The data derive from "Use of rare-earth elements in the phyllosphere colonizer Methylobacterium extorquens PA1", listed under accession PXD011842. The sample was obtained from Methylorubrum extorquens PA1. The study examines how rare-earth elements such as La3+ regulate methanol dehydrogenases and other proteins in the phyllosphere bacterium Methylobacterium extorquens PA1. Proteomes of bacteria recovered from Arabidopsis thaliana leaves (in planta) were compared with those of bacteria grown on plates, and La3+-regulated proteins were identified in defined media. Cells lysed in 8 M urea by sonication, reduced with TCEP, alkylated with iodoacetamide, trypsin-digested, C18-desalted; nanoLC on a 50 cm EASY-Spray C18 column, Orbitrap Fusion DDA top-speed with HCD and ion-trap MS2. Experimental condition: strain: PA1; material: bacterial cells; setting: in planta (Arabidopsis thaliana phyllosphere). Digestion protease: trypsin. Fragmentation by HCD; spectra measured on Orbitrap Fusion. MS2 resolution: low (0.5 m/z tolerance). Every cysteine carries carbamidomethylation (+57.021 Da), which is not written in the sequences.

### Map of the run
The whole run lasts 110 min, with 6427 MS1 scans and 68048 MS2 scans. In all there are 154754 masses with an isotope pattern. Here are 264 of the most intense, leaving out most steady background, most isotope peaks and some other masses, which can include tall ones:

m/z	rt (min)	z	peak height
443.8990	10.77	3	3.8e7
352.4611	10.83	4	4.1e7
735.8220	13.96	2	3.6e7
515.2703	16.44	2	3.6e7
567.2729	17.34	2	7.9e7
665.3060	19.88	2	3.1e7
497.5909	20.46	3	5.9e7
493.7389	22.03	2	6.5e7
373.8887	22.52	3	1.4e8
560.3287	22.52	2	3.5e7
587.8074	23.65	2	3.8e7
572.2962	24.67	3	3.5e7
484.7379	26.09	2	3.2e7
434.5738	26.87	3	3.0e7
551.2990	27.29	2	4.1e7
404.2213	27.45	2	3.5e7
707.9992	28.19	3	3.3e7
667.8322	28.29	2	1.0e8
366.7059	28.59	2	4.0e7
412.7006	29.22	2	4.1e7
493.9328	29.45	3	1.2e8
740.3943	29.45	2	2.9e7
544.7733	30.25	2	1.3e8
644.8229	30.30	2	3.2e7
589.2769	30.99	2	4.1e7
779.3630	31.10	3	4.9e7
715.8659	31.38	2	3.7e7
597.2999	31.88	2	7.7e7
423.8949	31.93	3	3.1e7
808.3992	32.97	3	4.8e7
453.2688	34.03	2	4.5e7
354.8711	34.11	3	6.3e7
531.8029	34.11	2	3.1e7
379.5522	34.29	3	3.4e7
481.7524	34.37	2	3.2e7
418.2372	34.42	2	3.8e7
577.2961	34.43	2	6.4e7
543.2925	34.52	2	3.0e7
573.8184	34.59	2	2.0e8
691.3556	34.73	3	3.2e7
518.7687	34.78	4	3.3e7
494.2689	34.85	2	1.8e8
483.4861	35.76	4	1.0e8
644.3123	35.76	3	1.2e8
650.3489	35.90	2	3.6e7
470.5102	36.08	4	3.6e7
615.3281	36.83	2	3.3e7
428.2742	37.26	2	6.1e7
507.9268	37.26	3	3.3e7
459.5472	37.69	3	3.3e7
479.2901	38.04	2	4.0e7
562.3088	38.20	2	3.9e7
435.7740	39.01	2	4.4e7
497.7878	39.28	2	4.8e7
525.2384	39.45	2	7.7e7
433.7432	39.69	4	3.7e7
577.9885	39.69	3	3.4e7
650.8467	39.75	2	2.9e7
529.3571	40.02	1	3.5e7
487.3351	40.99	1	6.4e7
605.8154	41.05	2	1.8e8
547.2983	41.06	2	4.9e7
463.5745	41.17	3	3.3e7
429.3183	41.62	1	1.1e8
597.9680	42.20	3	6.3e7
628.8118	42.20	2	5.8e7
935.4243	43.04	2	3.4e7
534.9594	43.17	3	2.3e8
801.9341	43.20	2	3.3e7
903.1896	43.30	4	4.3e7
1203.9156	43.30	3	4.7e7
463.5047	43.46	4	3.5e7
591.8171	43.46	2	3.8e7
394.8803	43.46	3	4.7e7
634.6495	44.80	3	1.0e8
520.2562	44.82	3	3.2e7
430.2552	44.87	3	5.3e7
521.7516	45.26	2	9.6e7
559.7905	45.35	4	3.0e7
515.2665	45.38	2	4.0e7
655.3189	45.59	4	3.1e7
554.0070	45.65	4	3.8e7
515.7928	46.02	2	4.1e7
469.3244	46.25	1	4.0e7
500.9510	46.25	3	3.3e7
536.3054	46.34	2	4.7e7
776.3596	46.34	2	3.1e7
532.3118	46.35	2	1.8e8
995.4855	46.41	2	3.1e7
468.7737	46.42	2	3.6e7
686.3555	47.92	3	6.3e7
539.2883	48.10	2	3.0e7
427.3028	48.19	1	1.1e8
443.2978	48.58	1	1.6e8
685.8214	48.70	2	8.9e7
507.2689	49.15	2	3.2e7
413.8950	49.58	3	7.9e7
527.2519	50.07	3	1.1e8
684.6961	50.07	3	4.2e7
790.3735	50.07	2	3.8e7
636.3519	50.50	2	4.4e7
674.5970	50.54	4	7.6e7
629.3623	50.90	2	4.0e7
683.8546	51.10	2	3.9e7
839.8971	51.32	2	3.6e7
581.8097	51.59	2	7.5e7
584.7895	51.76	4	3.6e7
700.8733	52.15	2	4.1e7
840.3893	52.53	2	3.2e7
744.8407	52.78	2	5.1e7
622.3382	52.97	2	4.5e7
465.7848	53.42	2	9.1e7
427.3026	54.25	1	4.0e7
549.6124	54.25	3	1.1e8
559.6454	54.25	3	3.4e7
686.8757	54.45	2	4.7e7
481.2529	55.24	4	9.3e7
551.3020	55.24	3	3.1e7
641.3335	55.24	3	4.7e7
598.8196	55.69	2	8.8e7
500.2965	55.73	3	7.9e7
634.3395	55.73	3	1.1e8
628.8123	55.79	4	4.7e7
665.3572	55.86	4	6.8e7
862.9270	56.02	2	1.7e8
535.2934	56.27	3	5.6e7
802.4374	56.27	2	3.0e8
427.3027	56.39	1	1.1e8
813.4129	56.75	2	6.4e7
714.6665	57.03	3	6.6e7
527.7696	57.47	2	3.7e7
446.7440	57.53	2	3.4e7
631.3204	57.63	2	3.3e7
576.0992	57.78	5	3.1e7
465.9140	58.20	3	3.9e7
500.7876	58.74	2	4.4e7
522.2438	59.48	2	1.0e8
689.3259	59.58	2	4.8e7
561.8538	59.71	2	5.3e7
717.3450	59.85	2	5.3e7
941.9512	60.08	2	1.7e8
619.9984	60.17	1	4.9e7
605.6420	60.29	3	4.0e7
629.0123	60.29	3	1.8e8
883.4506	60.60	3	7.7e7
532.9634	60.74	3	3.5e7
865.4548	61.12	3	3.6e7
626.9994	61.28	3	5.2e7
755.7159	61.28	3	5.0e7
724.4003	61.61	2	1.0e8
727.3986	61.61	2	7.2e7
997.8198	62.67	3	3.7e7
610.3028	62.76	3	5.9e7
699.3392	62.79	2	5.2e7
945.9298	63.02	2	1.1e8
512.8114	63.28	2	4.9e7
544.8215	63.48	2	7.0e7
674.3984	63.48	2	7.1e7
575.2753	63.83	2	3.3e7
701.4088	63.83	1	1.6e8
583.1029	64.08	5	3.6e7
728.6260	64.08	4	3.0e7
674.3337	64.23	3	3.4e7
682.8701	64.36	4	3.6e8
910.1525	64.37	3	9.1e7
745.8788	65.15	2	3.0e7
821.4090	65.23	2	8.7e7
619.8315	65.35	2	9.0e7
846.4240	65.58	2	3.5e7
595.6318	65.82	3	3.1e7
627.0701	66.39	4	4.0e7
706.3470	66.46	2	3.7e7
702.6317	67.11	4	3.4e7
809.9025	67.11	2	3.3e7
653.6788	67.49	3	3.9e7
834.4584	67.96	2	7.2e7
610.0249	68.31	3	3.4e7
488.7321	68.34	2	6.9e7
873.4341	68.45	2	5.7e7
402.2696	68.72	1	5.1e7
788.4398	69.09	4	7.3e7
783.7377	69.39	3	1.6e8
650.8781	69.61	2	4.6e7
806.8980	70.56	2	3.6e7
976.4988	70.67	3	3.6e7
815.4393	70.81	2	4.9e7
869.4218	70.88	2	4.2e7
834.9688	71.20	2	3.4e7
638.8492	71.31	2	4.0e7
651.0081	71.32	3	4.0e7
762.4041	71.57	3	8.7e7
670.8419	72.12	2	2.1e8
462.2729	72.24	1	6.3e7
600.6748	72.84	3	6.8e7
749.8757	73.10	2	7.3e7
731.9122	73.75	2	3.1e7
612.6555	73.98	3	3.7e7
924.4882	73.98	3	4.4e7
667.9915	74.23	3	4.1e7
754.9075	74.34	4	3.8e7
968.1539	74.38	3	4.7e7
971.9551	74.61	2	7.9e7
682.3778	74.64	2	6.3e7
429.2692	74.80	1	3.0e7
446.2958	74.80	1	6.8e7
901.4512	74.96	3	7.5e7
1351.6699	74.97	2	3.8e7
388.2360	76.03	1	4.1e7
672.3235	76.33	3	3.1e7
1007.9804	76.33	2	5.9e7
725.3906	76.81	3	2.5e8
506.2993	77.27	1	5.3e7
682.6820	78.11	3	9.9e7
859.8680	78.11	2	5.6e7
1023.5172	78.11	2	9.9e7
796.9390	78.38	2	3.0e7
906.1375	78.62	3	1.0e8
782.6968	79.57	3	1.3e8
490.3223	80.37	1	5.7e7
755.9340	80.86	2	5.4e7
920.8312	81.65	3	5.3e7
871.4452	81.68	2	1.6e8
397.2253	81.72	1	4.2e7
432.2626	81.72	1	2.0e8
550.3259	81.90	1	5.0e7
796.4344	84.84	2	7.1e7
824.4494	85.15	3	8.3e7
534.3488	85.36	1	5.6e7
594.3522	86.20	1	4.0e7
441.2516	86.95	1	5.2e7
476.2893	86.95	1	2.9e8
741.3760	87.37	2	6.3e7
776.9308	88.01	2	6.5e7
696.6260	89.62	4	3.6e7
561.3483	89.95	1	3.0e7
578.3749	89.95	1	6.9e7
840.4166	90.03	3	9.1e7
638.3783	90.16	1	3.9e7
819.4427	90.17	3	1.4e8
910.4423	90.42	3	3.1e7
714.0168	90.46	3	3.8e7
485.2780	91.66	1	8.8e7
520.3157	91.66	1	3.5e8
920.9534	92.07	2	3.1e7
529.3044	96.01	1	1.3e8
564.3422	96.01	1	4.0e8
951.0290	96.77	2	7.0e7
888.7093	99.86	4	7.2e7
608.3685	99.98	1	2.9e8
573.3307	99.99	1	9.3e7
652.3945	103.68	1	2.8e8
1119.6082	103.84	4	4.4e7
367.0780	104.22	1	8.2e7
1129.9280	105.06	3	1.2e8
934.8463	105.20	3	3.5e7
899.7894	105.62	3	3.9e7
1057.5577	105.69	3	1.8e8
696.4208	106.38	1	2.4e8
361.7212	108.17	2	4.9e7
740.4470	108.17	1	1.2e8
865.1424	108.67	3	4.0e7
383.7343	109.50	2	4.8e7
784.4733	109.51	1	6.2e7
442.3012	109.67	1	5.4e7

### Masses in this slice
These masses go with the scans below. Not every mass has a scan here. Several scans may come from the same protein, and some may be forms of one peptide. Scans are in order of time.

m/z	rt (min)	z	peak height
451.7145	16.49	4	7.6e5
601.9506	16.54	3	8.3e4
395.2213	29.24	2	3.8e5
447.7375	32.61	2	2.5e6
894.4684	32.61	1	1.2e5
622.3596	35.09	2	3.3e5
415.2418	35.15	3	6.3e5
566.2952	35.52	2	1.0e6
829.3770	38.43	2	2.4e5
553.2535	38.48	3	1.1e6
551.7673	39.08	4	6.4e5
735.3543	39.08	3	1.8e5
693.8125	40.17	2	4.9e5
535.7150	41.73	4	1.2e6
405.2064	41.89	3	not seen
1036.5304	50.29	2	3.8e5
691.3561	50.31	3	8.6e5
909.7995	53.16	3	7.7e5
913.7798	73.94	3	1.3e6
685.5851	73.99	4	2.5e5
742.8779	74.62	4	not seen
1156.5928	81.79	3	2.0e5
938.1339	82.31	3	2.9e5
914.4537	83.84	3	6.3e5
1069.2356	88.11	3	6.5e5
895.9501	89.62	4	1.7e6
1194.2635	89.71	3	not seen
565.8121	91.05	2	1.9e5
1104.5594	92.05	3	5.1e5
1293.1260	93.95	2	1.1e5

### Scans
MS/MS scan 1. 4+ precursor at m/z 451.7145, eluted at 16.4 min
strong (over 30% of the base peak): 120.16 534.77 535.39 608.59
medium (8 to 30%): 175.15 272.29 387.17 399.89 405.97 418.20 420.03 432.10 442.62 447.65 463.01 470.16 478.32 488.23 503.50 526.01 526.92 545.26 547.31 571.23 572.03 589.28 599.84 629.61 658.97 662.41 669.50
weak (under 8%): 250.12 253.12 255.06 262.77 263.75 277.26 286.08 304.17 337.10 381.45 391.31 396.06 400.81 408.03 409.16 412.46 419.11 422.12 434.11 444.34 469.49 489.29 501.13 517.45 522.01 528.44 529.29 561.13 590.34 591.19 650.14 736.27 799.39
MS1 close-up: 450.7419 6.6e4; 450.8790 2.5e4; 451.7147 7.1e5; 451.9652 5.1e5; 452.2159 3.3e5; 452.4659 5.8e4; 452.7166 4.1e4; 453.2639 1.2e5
Proposed peptides:
  DRDTTFIRHDENER, probability 99%
From: OmpA-like domain-containing protein (TK0001_0452, A0A2N9AI71, Methylorubrum extorquens)
Assignments:
175.15: y1
304.17: y2
418.20: y3
547.31: y4
662.41: y5
799.39: y6
478.32: y7^2
534.77: y8^2
608.59: y9^2
405.97: y9^3
658.97: y10^2
272.29: b2
387.17: b3
488.23: b4
589.28: b5
736.27: b6
503.50: b8^2
629.61: b10^2
420.03: b10^3
463.01: b11^3
571.23: b5-18
120.16: imm(F)
419.11: y3+i
489.29: b4+i
590.34: b5+i

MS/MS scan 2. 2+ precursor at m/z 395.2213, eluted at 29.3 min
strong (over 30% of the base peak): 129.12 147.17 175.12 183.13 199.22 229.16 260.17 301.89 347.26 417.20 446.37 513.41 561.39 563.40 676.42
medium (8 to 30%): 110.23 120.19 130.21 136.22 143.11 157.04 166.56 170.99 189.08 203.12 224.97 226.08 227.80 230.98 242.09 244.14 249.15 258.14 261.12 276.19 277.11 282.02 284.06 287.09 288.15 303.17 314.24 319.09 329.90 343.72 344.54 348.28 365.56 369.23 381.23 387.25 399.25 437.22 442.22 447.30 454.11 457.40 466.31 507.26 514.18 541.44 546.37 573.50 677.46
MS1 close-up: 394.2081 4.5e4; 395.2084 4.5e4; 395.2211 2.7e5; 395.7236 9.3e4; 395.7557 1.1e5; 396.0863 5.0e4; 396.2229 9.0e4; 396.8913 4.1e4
Proposed peptides:
  IDDVSLK, probability 99%
From: Membrane protein insertase YidC (yidC, A9W590, Methylorubrum extorquens)
Assignments:
147.17: y1
260.17: y2
347.26: y3
446.37: y4
561.39: y5
676.42: y6
229.16: b2
129.12: y1-18
447.30: y4+i
677.46: y6+i

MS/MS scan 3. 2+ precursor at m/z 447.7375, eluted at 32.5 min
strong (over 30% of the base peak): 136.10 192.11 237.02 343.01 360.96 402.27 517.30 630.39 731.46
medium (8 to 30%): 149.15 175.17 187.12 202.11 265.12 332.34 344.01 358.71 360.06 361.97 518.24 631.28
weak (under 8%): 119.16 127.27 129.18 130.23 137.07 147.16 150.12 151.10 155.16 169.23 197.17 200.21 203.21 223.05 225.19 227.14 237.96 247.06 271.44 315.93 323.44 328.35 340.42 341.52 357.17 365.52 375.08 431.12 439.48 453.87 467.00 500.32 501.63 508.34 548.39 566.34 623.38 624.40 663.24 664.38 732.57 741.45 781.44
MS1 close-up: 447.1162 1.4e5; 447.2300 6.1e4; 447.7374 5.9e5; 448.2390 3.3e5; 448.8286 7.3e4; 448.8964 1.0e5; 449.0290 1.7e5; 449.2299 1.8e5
Proposed peptides:
  YTLDQVR, probability 98%
From: OmpA-like domain-containing protein (TK0001_0452, A0A2N9AI71, Methylorubrum extorquens)
Assignments:
175.17: y1
402.27: y3
517.30: y4
630.39: y5
731.46: y6
265.12: b2
500.32: y4-17
247.06: b2-18
237.02: a2
518.24: y4+i
631.28: y5+i
732.57: y6+i

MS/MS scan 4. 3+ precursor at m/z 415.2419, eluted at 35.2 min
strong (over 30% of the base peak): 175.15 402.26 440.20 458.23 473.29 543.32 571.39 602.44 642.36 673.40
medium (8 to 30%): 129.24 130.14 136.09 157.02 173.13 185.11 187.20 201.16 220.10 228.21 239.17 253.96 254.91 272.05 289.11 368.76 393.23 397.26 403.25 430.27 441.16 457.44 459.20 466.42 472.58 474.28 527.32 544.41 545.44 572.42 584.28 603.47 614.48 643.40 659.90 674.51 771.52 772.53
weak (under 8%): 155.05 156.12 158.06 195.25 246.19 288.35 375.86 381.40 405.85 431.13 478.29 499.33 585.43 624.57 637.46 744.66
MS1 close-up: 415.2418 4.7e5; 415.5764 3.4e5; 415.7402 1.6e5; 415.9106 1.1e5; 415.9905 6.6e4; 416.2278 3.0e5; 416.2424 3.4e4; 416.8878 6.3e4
Proposed peptides:
  RLSTIAEAINR, probability 99%
From: OmpA-like domain-containing protein (TK0001_0452, A0A2N9AI71, Methylorubrum extorquens)
Assignments:
175.15: y1
289.11: y2
402.26: y3
473.29: y4
602.44: y5
673.40: y6
458.23: b4
571.39: b5
642.36: b6
771.52: b7
478.29: b9^2
430.27: a4
403.25: y3+i
459.20: b4+i
474.28: y4+i
572.42: b5+i
603.47: y5+i
643.40: b6+i
674.51: y6+i

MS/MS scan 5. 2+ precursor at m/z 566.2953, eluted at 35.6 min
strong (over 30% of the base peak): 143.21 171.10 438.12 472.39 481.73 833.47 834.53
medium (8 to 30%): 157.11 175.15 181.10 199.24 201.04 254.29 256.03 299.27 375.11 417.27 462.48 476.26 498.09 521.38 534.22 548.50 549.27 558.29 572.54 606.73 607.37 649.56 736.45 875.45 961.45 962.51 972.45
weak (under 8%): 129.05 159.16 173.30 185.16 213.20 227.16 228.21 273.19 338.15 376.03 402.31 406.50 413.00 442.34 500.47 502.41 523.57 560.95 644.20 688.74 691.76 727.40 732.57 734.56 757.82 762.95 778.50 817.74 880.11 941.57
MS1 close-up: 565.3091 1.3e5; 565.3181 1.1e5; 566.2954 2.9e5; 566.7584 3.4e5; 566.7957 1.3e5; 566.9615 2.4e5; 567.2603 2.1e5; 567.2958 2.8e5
Proposed peptides:
  AVQPEMTSIR, probability 99%
From: Membrane protein insertase YidC (yidC, A9W590, Methylorubrum extorquens)
Assignments:
175.15: y1
476.26: y4
607.37: y5
736.45: y6
833.47: y7
417.27: y7^2
961.45: y8
481.73: y8^2
171.10: b2
299.27: b3
157.11: y1-18
472.39: y8-18^2
143.21: a2
834.53: y7+i

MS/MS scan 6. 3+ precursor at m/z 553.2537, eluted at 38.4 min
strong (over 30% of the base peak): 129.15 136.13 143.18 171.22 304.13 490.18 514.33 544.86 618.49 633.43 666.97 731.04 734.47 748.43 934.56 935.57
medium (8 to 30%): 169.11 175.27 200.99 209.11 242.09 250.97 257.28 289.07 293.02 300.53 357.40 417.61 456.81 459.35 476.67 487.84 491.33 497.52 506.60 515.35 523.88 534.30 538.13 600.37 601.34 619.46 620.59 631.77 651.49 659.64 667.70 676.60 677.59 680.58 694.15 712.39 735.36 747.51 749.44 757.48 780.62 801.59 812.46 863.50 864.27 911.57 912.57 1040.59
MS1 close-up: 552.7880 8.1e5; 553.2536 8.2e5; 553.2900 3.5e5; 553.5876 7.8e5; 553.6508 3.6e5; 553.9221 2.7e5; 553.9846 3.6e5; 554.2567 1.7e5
Proposed peptides:
  DRYVVDYEQADER, probability 99%
From: OmpA-like domain-containing protein (TK0001_0452, A0A2N9AI71, Methylorubrum extorquens)
Assignments:
175.27: y1
304.13: y2
490.18: y4
618.49: y5
747.51: y6
694.15: y11^2
534.30: b4
633.43: b5
748.43: b6
911.57: b7
1040.59: b8
600.37: y5-18
601.34: y5-17
136.13: imm(Y)
491.33: y4+i
619.46: y5+i
749.44: b6+i
912.57: b7+i

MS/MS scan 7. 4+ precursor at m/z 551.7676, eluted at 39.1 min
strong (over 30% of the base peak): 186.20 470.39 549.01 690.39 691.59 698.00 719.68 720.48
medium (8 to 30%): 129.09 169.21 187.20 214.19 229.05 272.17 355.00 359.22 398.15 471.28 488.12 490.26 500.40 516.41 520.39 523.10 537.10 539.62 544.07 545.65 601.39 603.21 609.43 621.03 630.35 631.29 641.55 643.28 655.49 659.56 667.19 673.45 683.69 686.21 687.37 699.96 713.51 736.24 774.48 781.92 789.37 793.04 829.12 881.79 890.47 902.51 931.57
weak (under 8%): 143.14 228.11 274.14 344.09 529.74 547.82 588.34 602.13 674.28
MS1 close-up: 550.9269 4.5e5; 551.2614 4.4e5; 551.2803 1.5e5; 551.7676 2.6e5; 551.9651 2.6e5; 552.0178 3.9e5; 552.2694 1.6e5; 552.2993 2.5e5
Proposed peptides:
  IDDVSLKNYHETVSDESPR, probability 99%
From: Membrane protein insertase YidC (yidC, A9W590, Methylorubrum extorquens)
Assignments:
272.17: y2
359.22: y3
488.12: y4
603.21: y5
690.39: y6
789.37: y7
890.47: y8
588.34: y15^3
698.00: y18^3
229.05: b2
344.09: b3
643.28: b6

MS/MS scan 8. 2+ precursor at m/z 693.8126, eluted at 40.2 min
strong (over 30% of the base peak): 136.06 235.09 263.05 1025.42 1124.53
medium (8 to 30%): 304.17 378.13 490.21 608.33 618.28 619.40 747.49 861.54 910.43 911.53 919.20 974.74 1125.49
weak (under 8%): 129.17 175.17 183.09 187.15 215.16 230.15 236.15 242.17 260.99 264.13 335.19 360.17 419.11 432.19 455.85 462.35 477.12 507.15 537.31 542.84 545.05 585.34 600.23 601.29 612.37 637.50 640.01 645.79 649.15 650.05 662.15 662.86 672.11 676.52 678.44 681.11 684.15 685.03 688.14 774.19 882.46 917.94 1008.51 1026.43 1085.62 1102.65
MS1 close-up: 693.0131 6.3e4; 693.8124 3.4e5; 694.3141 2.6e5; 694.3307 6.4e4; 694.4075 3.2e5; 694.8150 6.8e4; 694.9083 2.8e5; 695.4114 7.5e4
Relative to scan 6, this peptide measures about 271.13 Da lighter. Shared peaks include scan 6's y1, y2, y4, y5 and y6. Shifted by that mass: that scan's b4 to 263.05 (b2 here), b6 to 477.12 (b4 here).
Proposed peptides:
  YVVDYEQADER, probability 99%
From: OmpA-like domain-containing protein (TK0001_0452, A0A2N9AI71, Methylorubrum extorquens)
Assignments:
175.17: y1
304.17: y2
419.11: y3
490.21: y4
618.28: y5
747.49: y6
910.43: y7
455.85: y7^2
1025.42: y8
1124.53: y9
263.05: b2
477.12: b4
600.23: y5-18
235.09: a2
911.53: y7+i
1026.43: y8+i
1125.49: y9+i

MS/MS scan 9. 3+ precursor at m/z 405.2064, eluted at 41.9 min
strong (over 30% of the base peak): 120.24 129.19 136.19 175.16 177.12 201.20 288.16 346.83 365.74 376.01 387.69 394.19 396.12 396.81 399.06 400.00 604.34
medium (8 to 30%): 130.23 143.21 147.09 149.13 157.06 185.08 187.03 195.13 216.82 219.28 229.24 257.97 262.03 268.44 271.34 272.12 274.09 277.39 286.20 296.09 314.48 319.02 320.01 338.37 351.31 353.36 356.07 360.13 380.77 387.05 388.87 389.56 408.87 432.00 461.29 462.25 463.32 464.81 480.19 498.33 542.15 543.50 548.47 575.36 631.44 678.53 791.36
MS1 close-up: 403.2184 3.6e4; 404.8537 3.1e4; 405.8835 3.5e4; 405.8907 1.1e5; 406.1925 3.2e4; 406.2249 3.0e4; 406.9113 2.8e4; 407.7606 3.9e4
Proposed peptides:
  QERQERPDR, probability 50%
  other, probability 50%
From: OmpA-like domain-containing protein (TK0001_0452, A0A2N9AI71, Methylorubrum extorquens), if the peptide is right
Assignments:
175.16: y1
387.05: y3
257.97: b2
542.15: b4

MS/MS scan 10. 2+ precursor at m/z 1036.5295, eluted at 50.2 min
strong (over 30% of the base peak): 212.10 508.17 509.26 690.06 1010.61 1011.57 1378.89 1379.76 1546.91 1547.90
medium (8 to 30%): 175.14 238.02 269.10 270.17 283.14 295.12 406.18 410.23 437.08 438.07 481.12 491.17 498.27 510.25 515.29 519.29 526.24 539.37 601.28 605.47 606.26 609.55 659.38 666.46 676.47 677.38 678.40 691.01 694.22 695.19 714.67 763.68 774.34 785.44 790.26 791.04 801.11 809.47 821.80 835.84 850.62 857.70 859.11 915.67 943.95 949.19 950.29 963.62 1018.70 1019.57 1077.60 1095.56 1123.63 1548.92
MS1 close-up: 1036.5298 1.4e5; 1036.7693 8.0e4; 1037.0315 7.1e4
Proposed peptides:
  EGGPNAPAPGTLPGAAAQGPVSR, probability 99%
From: Membrane protein insertase YidC (yidC, A9W590, Methylorubrum extorquens)
Assignments:
175.14: y1
515.29: y5
785.44: y8
1010.61: y11
1123.63: y12
1378.89: y15
690.06: y15^2
1546.91: y17
809.47: y18^2
526.24: b6
694.22: b8
437.08: b5-18
438.07: b5-17
508.17: b6-18
605.47: b7-18
606.26: b7-17
676.47: b8-18
677.38: b8-17
774.34: b9-17
666.46: a8
498.27: a6 or y5-17
695.19: b8+i
1011.57: y11+i

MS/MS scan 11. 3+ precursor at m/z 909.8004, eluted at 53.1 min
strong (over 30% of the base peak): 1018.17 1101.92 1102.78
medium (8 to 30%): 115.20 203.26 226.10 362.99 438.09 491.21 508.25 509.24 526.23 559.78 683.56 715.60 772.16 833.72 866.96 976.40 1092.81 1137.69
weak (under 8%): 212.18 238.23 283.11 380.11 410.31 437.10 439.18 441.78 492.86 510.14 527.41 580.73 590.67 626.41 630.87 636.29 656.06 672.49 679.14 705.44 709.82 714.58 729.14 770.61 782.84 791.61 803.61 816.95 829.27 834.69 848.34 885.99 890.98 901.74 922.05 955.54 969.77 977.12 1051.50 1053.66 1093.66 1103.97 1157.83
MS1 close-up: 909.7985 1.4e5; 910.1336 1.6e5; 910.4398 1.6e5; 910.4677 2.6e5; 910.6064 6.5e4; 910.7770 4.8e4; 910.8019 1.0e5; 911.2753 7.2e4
Proposed peptides:
  EGGPNAPAPGTLPGAAAQGPVSREDALAR, probability 60%
  other, probability 40%
From: Membrane protein insertase YidC (yidC, A9W590, Methylorubrum extorquens), if the peptide is right
Assignments:
833.72: y17^2
1101.92: y23^2
866.96: y28^3
526.23: b6
848.34: b10
715.60: b17^2
226.10: b3-18
437.10: b5-18
438.09: b5-17
508.25: b6-18
509.24: b6-17 or y9^2
439.18: b5-17+i

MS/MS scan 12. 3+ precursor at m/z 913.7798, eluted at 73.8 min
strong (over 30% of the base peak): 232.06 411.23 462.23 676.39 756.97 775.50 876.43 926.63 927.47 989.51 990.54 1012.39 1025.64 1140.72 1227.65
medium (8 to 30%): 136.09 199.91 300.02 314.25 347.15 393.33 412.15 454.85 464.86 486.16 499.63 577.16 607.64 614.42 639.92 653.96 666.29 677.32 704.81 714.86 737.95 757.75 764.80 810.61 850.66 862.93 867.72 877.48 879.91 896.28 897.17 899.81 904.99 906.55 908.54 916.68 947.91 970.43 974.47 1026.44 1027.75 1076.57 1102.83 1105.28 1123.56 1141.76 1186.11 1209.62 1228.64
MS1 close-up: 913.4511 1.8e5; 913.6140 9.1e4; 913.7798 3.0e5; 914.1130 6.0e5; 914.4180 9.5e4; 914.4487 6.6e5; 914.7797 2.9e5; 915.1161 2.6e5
Proposed peptides:
  RGGEIYSYVDSPAGGQIITVVDDDGR, probability 99%
From: OmpA-like domain-containing protein (TK0001_0452, A0A2N9AI71, Methylorubrum extorquens)
Assignments:
232.06: y2
347.15: y3
462.23: y4
577.16: y5
775.50: y7
876.43: y8
989.51: y9
1102.83: y10
756.97: y15^2
926.63: b8
1025.64: b9
1140.72: b10
1227.65: b11
614.42: b11^2
1105.28: y21-18^2
1123.56: b10-17
1209.62: b11-18
810.61: b16-18^2
676.39: y6 or b6
136.09: imm(Y)
877.48: y8+i
990.54: y9+i
1026.44: b9+i
1141.76: b10+i
1228.64: b11+i

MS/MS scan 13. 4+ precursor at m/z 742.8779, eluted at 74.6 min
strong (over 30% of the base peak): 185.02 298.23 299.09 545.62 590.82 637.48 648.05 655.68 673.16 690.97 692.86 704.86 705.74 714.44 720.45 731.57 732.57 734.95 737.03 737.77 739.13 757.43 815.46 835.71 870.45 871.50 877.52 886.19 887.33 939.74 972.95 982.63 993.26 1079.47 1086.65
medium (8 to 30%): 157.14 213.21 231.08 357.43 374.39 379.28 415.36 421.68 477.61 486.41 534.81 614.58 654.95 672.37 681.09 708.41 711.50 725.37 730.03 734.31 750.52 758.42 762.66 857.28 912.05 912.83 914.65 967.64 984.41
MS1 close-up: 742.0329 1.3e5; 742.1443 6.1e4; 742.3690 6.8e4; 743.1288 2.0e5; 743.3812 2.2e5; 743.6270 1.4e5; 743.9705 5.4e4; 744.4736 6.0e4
Proposed peptides:
  ARMPSVDINTITFDTGSFTVTPDQAKR, probability 90%
From: OmpA-like domain-containing protein (TK0001_0452, A0A2N9AI71, Methylorubrum extorquens)
Assignments:
374.39: y3
714.44: y6
815.46: y7
704.86: y13^2
835.71: y15^2
886.19: y16^2
993.26: y18^2
757.43: b7
379.28: b7^2
870.45: b8
984.41: b9
157.14: y1-18
967.64: b9-17
914.65: y8 or y25^3
758.42: b7+i

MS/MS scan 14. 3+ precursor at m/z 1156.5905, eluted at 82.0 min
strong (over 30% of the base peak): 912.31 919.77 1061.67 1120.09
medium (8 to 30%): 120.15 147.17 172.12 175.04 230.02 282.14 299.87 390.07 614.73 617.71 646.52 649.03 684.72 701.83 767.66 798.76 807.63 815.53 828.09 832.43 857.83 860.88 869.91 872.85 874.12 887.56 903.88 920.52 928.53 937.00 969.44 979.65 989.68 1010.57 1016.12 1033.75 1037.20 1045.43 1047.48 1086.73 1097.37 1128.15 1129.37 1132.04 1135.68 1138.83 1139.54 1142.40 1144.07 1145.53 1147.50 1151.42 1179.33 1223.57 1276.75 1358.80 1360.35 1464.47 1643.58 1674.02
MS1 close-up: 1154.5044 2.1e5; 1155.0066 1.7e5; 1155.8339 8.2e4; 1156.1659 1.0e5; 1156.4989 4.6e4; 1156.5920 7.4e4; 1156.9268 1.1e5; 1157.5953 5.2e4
Proposed peptides: no confident match

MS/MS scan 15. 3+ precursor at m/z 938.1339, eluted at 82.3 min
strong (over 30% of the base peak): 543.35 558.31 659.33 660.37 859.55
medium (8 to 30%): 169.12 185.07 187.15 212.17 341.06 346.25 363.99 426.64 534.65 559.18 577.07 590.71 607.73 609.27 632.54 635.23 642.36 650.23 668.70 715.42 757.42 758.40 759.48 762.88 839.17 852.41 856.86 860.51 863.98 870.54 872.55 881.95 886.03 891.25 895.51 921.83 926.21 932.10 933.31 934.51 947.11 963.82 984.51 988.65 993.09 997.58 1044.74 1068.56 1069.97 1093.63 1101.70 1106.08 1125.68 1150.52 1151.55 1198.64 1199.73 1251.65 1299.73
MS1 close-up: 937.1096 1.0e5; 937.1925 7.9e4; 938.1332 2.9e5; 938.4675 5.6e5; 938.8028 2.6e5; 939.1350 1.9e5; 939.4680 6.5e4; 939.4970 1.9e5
Against scan 13, this peptide measures about 156.10 Da lighter. Shared peaks include that scan's b8 and b9. Shifted by that mass: scan 13's y6 to 558.31 (y5 here), y7 to 659.33 (y6 here).
Proposed peptides:
  ARMPSVDINTITFDTGSFTVTPDQAK, probability 99%
From: OmpA-like domain-containing protein (TK0001_0452, A0A2N9AI71, Methylorubrum extorquens)
Assignments:
346.25: y3
558.31: y5
659.33: y6
758.40: y7
859.55: y8
1093.63: y10
1150.52: y11
1251.65: y12
642.36: b6
870.54: b8
984.51: b9
1198.64: b11
1299.73: b12
543.35: b5 or b10^2
757.42: b7 or y14^2
1068.56: b10-17 or b20-18^2
559.18: y5+i
660.37: y6+i

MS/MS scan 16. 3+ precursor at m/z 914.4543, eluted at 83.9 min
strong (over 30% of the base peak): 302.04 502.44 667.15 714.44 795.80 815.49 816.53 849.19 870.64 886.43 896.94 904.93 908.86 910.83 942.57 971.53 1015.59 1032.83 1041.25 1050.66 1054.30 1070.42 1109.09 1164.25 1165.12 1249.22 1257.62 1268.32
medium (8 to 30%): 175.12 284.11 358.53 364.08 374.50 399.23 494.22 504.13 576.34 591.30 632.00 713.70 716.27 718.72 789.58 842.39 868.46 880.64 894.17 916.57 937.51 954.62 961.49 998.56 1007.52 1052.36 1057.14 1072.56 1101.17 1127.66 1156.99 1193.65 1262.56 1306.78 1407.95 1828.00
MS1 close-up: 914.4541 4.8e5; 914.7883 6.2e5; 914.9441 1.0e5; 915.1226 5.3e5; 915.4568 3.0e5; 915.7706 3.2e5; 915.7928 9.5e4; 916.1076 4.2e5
Against scan 13, this peptide measures about 227.14 Da lighter. The peaks in common include scan 13's y6, y7 and y16^2.
Proposed peptides:
  MPSVDINTITFDTGSFTVTPDQAKR, probability 99%
From: OmpA-like domain-containing protein (TK0001_0452, A0A2N9AI71, Methylorubrum extorquens)
Assignments:
175.12: y1
502.44: y4
714.44: y6
815.49: y7
1015.59: y9
1306.78: y12
886.43: y16^2
591.30: y16^3
942.57: y17^2
1164.25: y21^2
1257.62: y23^2
971.53: b9
1072.56: b10
718.72: b13^2
1828.00: b17
998.56: y9-17
1054.30: b20-18^2
908.86: parent-18^3
816.53: y7+i

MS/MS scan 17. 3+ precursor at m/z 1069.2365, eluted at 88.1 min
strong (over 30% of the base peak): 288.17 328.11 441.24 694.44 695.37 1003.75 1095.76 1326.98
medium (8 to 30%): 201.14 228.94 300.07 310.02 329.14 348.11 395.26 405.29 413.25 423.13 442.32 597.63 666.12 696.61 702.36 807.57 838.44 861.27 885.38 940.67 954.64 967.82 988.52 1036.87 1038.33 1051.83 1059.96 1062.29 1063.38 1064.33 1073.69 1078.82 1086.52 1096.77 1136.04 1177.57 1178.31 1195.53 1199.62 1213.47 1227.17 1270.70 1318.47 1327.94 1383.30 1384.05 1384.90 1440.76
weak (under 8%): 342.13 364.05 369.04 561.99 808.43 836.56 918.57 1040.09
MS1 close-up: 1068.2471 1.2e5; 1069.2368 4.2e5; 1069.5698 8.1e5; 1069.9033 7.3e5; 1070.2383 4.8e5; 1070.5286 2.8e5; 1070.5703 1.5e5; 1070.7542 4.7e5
Proposed peptides:
  EVVIINNAYGGAPRPIYEDVVELPPPDIR, probability 99%
From: OmpA-like domain-containing protein (TK0001_0452, A0A2N9AI71, Methylorubrum extorquens)
Assignments:
288.17: y2
694.44: y6
807.57: y7
954.64: y16^2
1095.76: y20^2
1177.57: y21^2
1326.98: y24^2
1383.30: y25^2
228.94: b2
328.11: b3
441.24: b4
1073.69: b10
1036.87: b19^2
1136.04: b21^2
918.57: y8-18
423.13: b4-18
836.56: b8-17
201.14: a2
300.07: a3
413.25: a4
988.52: a9
1086.52: b20^2 or y20-18^2
1063.38: parent-18^3
442.32: b4+i
808.43: y7+i

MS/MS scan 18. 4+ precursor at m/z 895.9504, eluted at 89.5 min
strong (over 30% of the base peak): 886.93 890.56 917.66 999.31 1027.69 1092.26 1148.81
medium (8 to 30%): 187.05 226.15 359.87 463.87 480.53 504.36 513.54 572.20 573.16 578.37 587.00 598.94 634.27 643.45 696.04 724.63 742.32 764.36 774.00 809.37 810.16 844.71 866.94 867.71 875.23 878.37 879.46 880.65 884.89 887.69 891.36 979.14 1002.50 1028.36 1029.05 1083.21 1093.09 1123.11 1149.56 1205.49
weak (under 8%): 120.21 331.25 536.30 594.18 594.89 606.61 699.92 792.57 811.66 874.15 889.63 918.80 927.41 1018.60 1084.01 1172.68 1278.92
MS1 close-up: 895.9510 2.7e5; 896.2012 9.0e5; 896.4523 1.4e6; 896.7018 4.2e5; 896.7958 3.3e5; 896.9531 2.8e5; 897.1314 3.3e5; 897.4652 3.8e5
Proposed peptides:
  TIKDNPQEVFLIEGYTDAVGSDIDNLSLSDRR, probability 99%
From: OmpA-like domain-containing protein (TK0001_0452, A0A2N9AI71, Methylorubrum extorquens)
Assignments:
331.25: y2
594.89: y10^2
696.04: y12^2
724.63: y13^2
774.00: y14^2
809.37: y15^2
866.94: y16^2
917.66: y17^2
999.31: y18^2
1027.69: y19^2
1092.26: y20^2
1148.81: y21^2
1205.49: y22^2
1278.92: y23^2
1123.11: y30^3
572.20: b5
463.87: b8^2
513.54: b9^2
1172.68: b10
587.00: b10^2
643.45: b11^2
699.92: b12^2
764.36: b13^2
1083.21: y20-18^2
187.05: a2
120.21: imm(F)

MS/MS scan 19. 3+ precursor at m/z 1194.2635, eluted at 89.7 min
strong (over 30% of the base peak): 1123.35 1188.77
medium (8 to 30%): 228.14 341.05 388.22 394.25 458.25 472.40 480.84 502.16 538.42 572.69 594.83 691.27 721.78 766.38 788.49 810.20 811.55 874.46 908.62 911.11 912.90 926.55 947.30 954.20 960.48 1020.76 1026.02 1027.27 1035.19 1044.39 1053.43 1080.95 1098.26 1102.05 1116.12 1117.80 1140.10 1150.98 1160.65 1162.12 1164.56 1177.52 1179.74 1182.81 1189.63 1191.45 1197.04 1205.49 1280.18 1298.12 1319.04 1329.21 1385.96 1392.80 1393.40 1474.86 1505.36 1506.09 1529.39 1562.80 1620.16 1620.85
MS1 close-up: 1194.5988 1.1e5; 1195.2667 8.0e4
The same neutral mass as scan 18, in a different charge state and at about the same time. The peaks in common include that scan's y10^2, y22^2 and y30^3.
Proposed peptides:
  TIKDNPQEVFLIEGYTDAVGSDIDNLSLSDRR, probability 90%
From: OmpA-like domain-containing protein (TK0001_0452, A0A2N9AI71, Methylorubrum extorquens)
Assignments:
960.48: y8
480.84: y8^2
538.42: y9^2
1188.77: y10
594.83: y10^2
766.38: y21^3
1205.49: y22^2
1392.80: y25^2
1505.36: y27^2
1620.16: y29^2
1123.35: y30^3
458.25: b4
926.55: b8
874.46: b15^2
1197.04: b22^2
1189.63: y10+i

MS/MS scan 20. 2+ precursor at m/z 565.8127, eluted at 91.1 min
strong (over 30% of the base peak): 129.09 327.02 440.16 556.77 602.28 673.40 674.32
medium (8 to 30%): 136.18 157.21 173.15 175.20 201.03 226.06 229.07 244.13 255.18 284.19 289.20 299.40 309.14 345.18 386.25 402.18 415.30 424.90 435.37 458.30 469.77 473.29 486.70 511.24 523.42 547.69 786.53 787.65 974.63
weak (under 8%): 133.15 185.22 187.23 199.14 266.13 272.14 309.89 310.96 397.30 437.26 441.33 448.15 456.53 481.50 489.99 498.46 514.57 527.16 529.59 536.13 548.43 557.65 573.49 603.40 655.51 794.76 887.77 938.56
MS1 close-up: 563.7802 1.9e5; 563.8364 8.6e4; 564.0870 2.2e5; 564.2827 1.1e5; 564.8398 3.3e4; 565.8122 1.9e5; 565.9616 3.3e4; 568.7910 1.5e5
Relative to scan 4, the neutral mass is about 113.09 Da lighter. Shared peaks include scan 4's y1, y2, y3, y4, y5 and y6. Shifted by that mass: scan 4's b4 to 345.18 (b3 here), b5 to 458.30 (b4 here).
Proposed peptides:
  [+43.0058]-LSTIAEAINR, probability 90%
From: OmpA-like domain-containing protein (TK0001_0452, A0A2N9AI71, Methylorubrum extorquens)
Assignments:
175.20: y1
289.20: y2
402.18: y3
473.29: y4
602.28: y5
673.40: y6
786.53: y7
974.63: y9
157.21: b1
244.13: b2
345.18: b3
458.30: b4
272.14: y2-17
655.51: y6-18
226.06: b2-18
440.16: b4-18
511.24: b5-18
938.56: b9-18
129.09: a1
556.77: parent-18^2
441.33: b4-18+i
603.40: y5+i
674.32: y6+i
787.65: y7+i

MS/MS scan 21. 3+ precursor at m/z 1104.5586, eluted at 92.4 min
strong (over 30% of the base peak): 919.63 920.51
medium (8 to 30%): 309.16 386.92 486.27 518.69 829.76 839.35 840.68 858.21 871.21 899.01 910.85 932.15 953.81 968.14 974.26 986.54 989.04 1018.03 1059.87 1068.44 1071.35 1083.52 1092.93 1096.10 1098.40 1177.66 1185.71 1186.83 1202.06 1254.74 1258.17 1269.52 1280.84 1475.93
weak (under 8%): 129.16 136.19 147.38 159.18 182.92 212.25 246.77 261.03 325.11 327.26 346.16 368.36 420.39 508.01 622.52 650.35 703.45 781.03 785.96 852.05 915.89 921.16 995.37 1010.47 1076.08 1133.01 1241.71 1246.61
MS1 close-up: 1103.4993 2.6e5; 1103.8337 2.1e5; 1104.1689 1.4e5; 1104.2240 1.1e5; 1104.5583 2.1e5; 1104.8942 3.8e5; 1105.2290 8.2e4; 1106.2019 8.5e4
Proposed peptides: not identified

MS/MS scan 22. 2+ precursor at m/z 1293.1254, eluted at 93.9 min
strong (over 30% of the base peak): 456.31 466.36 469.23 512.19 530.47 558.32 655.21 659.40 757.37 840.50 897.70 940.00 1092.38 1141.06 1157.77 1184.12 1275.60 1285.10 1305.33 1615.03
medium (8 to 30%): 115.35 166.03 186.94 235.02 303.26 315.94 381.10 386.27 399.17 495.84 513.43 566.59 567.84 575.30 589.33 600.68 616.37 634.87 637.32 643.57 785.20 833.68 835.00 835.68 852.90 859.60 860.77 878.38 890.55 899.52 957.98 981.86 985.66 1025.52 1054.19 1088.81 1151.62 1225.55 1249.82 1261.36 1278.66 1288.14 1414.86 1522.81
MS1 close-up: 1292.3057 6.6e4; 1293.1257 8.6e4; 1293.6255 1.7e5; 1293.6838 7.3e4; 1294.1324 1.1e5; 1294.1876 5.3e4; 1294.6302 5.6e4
Against scan 16, the neutral mass is about 156.10 Da lighter. Shifted by that mass: scan 16's y6 to 558.32 (y5 here), y7 to 659.40 (y6 here), y9 to 859.60 (y8 here).
Proposed peptides:
  MPSVDINTITFDTGSFTVTPDQAK, probability 90%
From: OmpA-like domain-containing protein (TK0001_0452, A0A2N9AI71, Methylorubrum extorquens)
Assignments:
558.32: y5
659.40: y6
859.60: y8
1615.03: y15
530.47: b5
643.57: b6
757.37: b7
512.19: b5-18
840.50: b8-18
1285.10: parent-17^2

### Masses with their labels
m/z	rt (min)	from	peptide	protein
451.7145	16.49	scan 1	DRDTTFIRHDENER	OmpA-like domain-containing protein (A0A2N9AI71)
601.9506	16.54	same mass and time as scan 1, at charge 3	DRDTTFIRHDENER	OmpA-like domain-containing protein (A0A2N9AI71)
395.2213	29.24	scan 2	IDDVSLK	yidC
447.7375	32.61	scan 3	YTLDQVR	OmpA-like domain-containing protein (A0A2N9AI71)
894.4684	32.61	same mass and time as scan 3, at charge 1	YTLDQVR	OmpA-like domain-containing protein (A0A2N9AI71)
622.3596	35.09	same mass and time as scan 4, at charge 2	RLSTIAEAINR	OmpA-like domain-containing protein (A0A2N9AI71)
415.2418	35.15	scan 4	RLSTIAEAINR	OmpA-like domain-containing protein (A0A2N9AI71)
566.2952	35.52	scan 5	AVQPEMTSIR	yidC
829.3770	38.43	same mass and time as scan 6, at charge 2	DRYVVDYEQADER	OmpA-like domain-containing protein (A0A2N9AI71)
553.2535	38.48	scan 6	DRYVVDYEQADER	OmpA-like domain-containing protein (A0A2N9AI71)
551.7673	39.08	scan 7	IDDVSLKNYHETVSDESPR	yidC
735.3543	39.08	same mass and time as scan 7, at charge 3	IDDVSLKNYHETVSDESPR	yidC
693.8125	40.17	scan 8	YVVDYEQADER	OmpA-like domain-containing protein (A0A2N9AI71)
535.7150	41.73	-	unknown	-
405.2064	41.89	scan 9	QERQERPDR (uncertain)	OmpA-like domain-containing protein (A0A2N9AI71), if the peptide is right
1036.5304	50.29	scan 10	EGGPNAPAPGTLPGAAAQGPVSR	yidC
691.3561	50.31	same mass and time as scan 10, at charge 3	EGGPNAPAPGTLPGAAAQGPVSR	yidC
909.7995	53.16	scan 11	EGGPNAPAPGTLPGAAAQGPVSREDALAR (uncertain)	yidC, if the peptide is right
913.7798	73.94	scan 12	RGGEIYSYVDSPAGGQIITVVDDDGR	OmpA-like domain-containing protein (A0A2N9AI71)
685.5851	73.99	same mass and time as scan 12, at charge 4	RGGEIYSYVDSPAGGQIITVVDDDGR	OmpA-like domain-containing protein (A0A2N9AI71)
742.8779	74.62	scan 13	ARMPSVDINTITFDTGSFTVTPDQAKR	OmpA-like domain-containing protein (A0A2N9AI71)
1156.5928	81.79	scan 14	unknown	-
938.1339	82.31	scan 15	ARMPSVDINTITFDTGSFTVTPDQAK	OmpA-like domain-containing protein (A0A2N9AI71)
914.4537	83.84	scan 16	MPSVDINTITFDTGSFTVTPDQAKR	OmpA-like domain-containing protein (A0A2N9AI71)
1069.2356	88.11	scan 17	EVVIINNAYGGAPRPIYEDVVELPPPDIR	OmpA-like domain-containing protein (A0A2N9AI71)
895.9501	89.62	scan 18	TIKDNPQEVFLIEGYTDAVGSDIDNLSLSDRR	OmpA-like domain-containing protein (A0A2N9AI71)
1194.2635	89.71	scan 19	TIKDNPQEVFLIEGYTDAVGSDIDNLSLSDRR	OmpA-like domain-containing protein (A0A2N9AI71)
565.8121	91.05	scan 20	[+43.0058]-LSTIAEAINR	OmpA-like domain-containing protein (A0A2N9AI71)
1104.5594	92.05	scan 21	unknown	-
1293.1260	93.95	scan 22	MPSVDINTITFDTGSFTVTPDQAK	OmpA-like domain-containing protein (A0A2N9AI71)

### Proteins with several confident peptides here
- Scans 1, 3, 4, 6, 8, 12, 13, 15, 16, 17, 18, 19, 20 and 22: 13 peptides of OmpA-like domain-containing protein (TK0001_0452, A0A2N9AI71, Methylorubrum extorquens). These scans cover residues 456-469, 484-509, 522-550, 554-566, 584-590 and 597-665 of its 730 residues. Scan 9 may belong here too.
- Scans 2, 5, 7 and 10: 4 peptides of Membrane protein insertase YidC (yidC, A9W590, Methylorubrum extorquens). These scans cover residues 61-83, 111-129 and 421-430 of its 616 residues. Scan 11 may belong here too.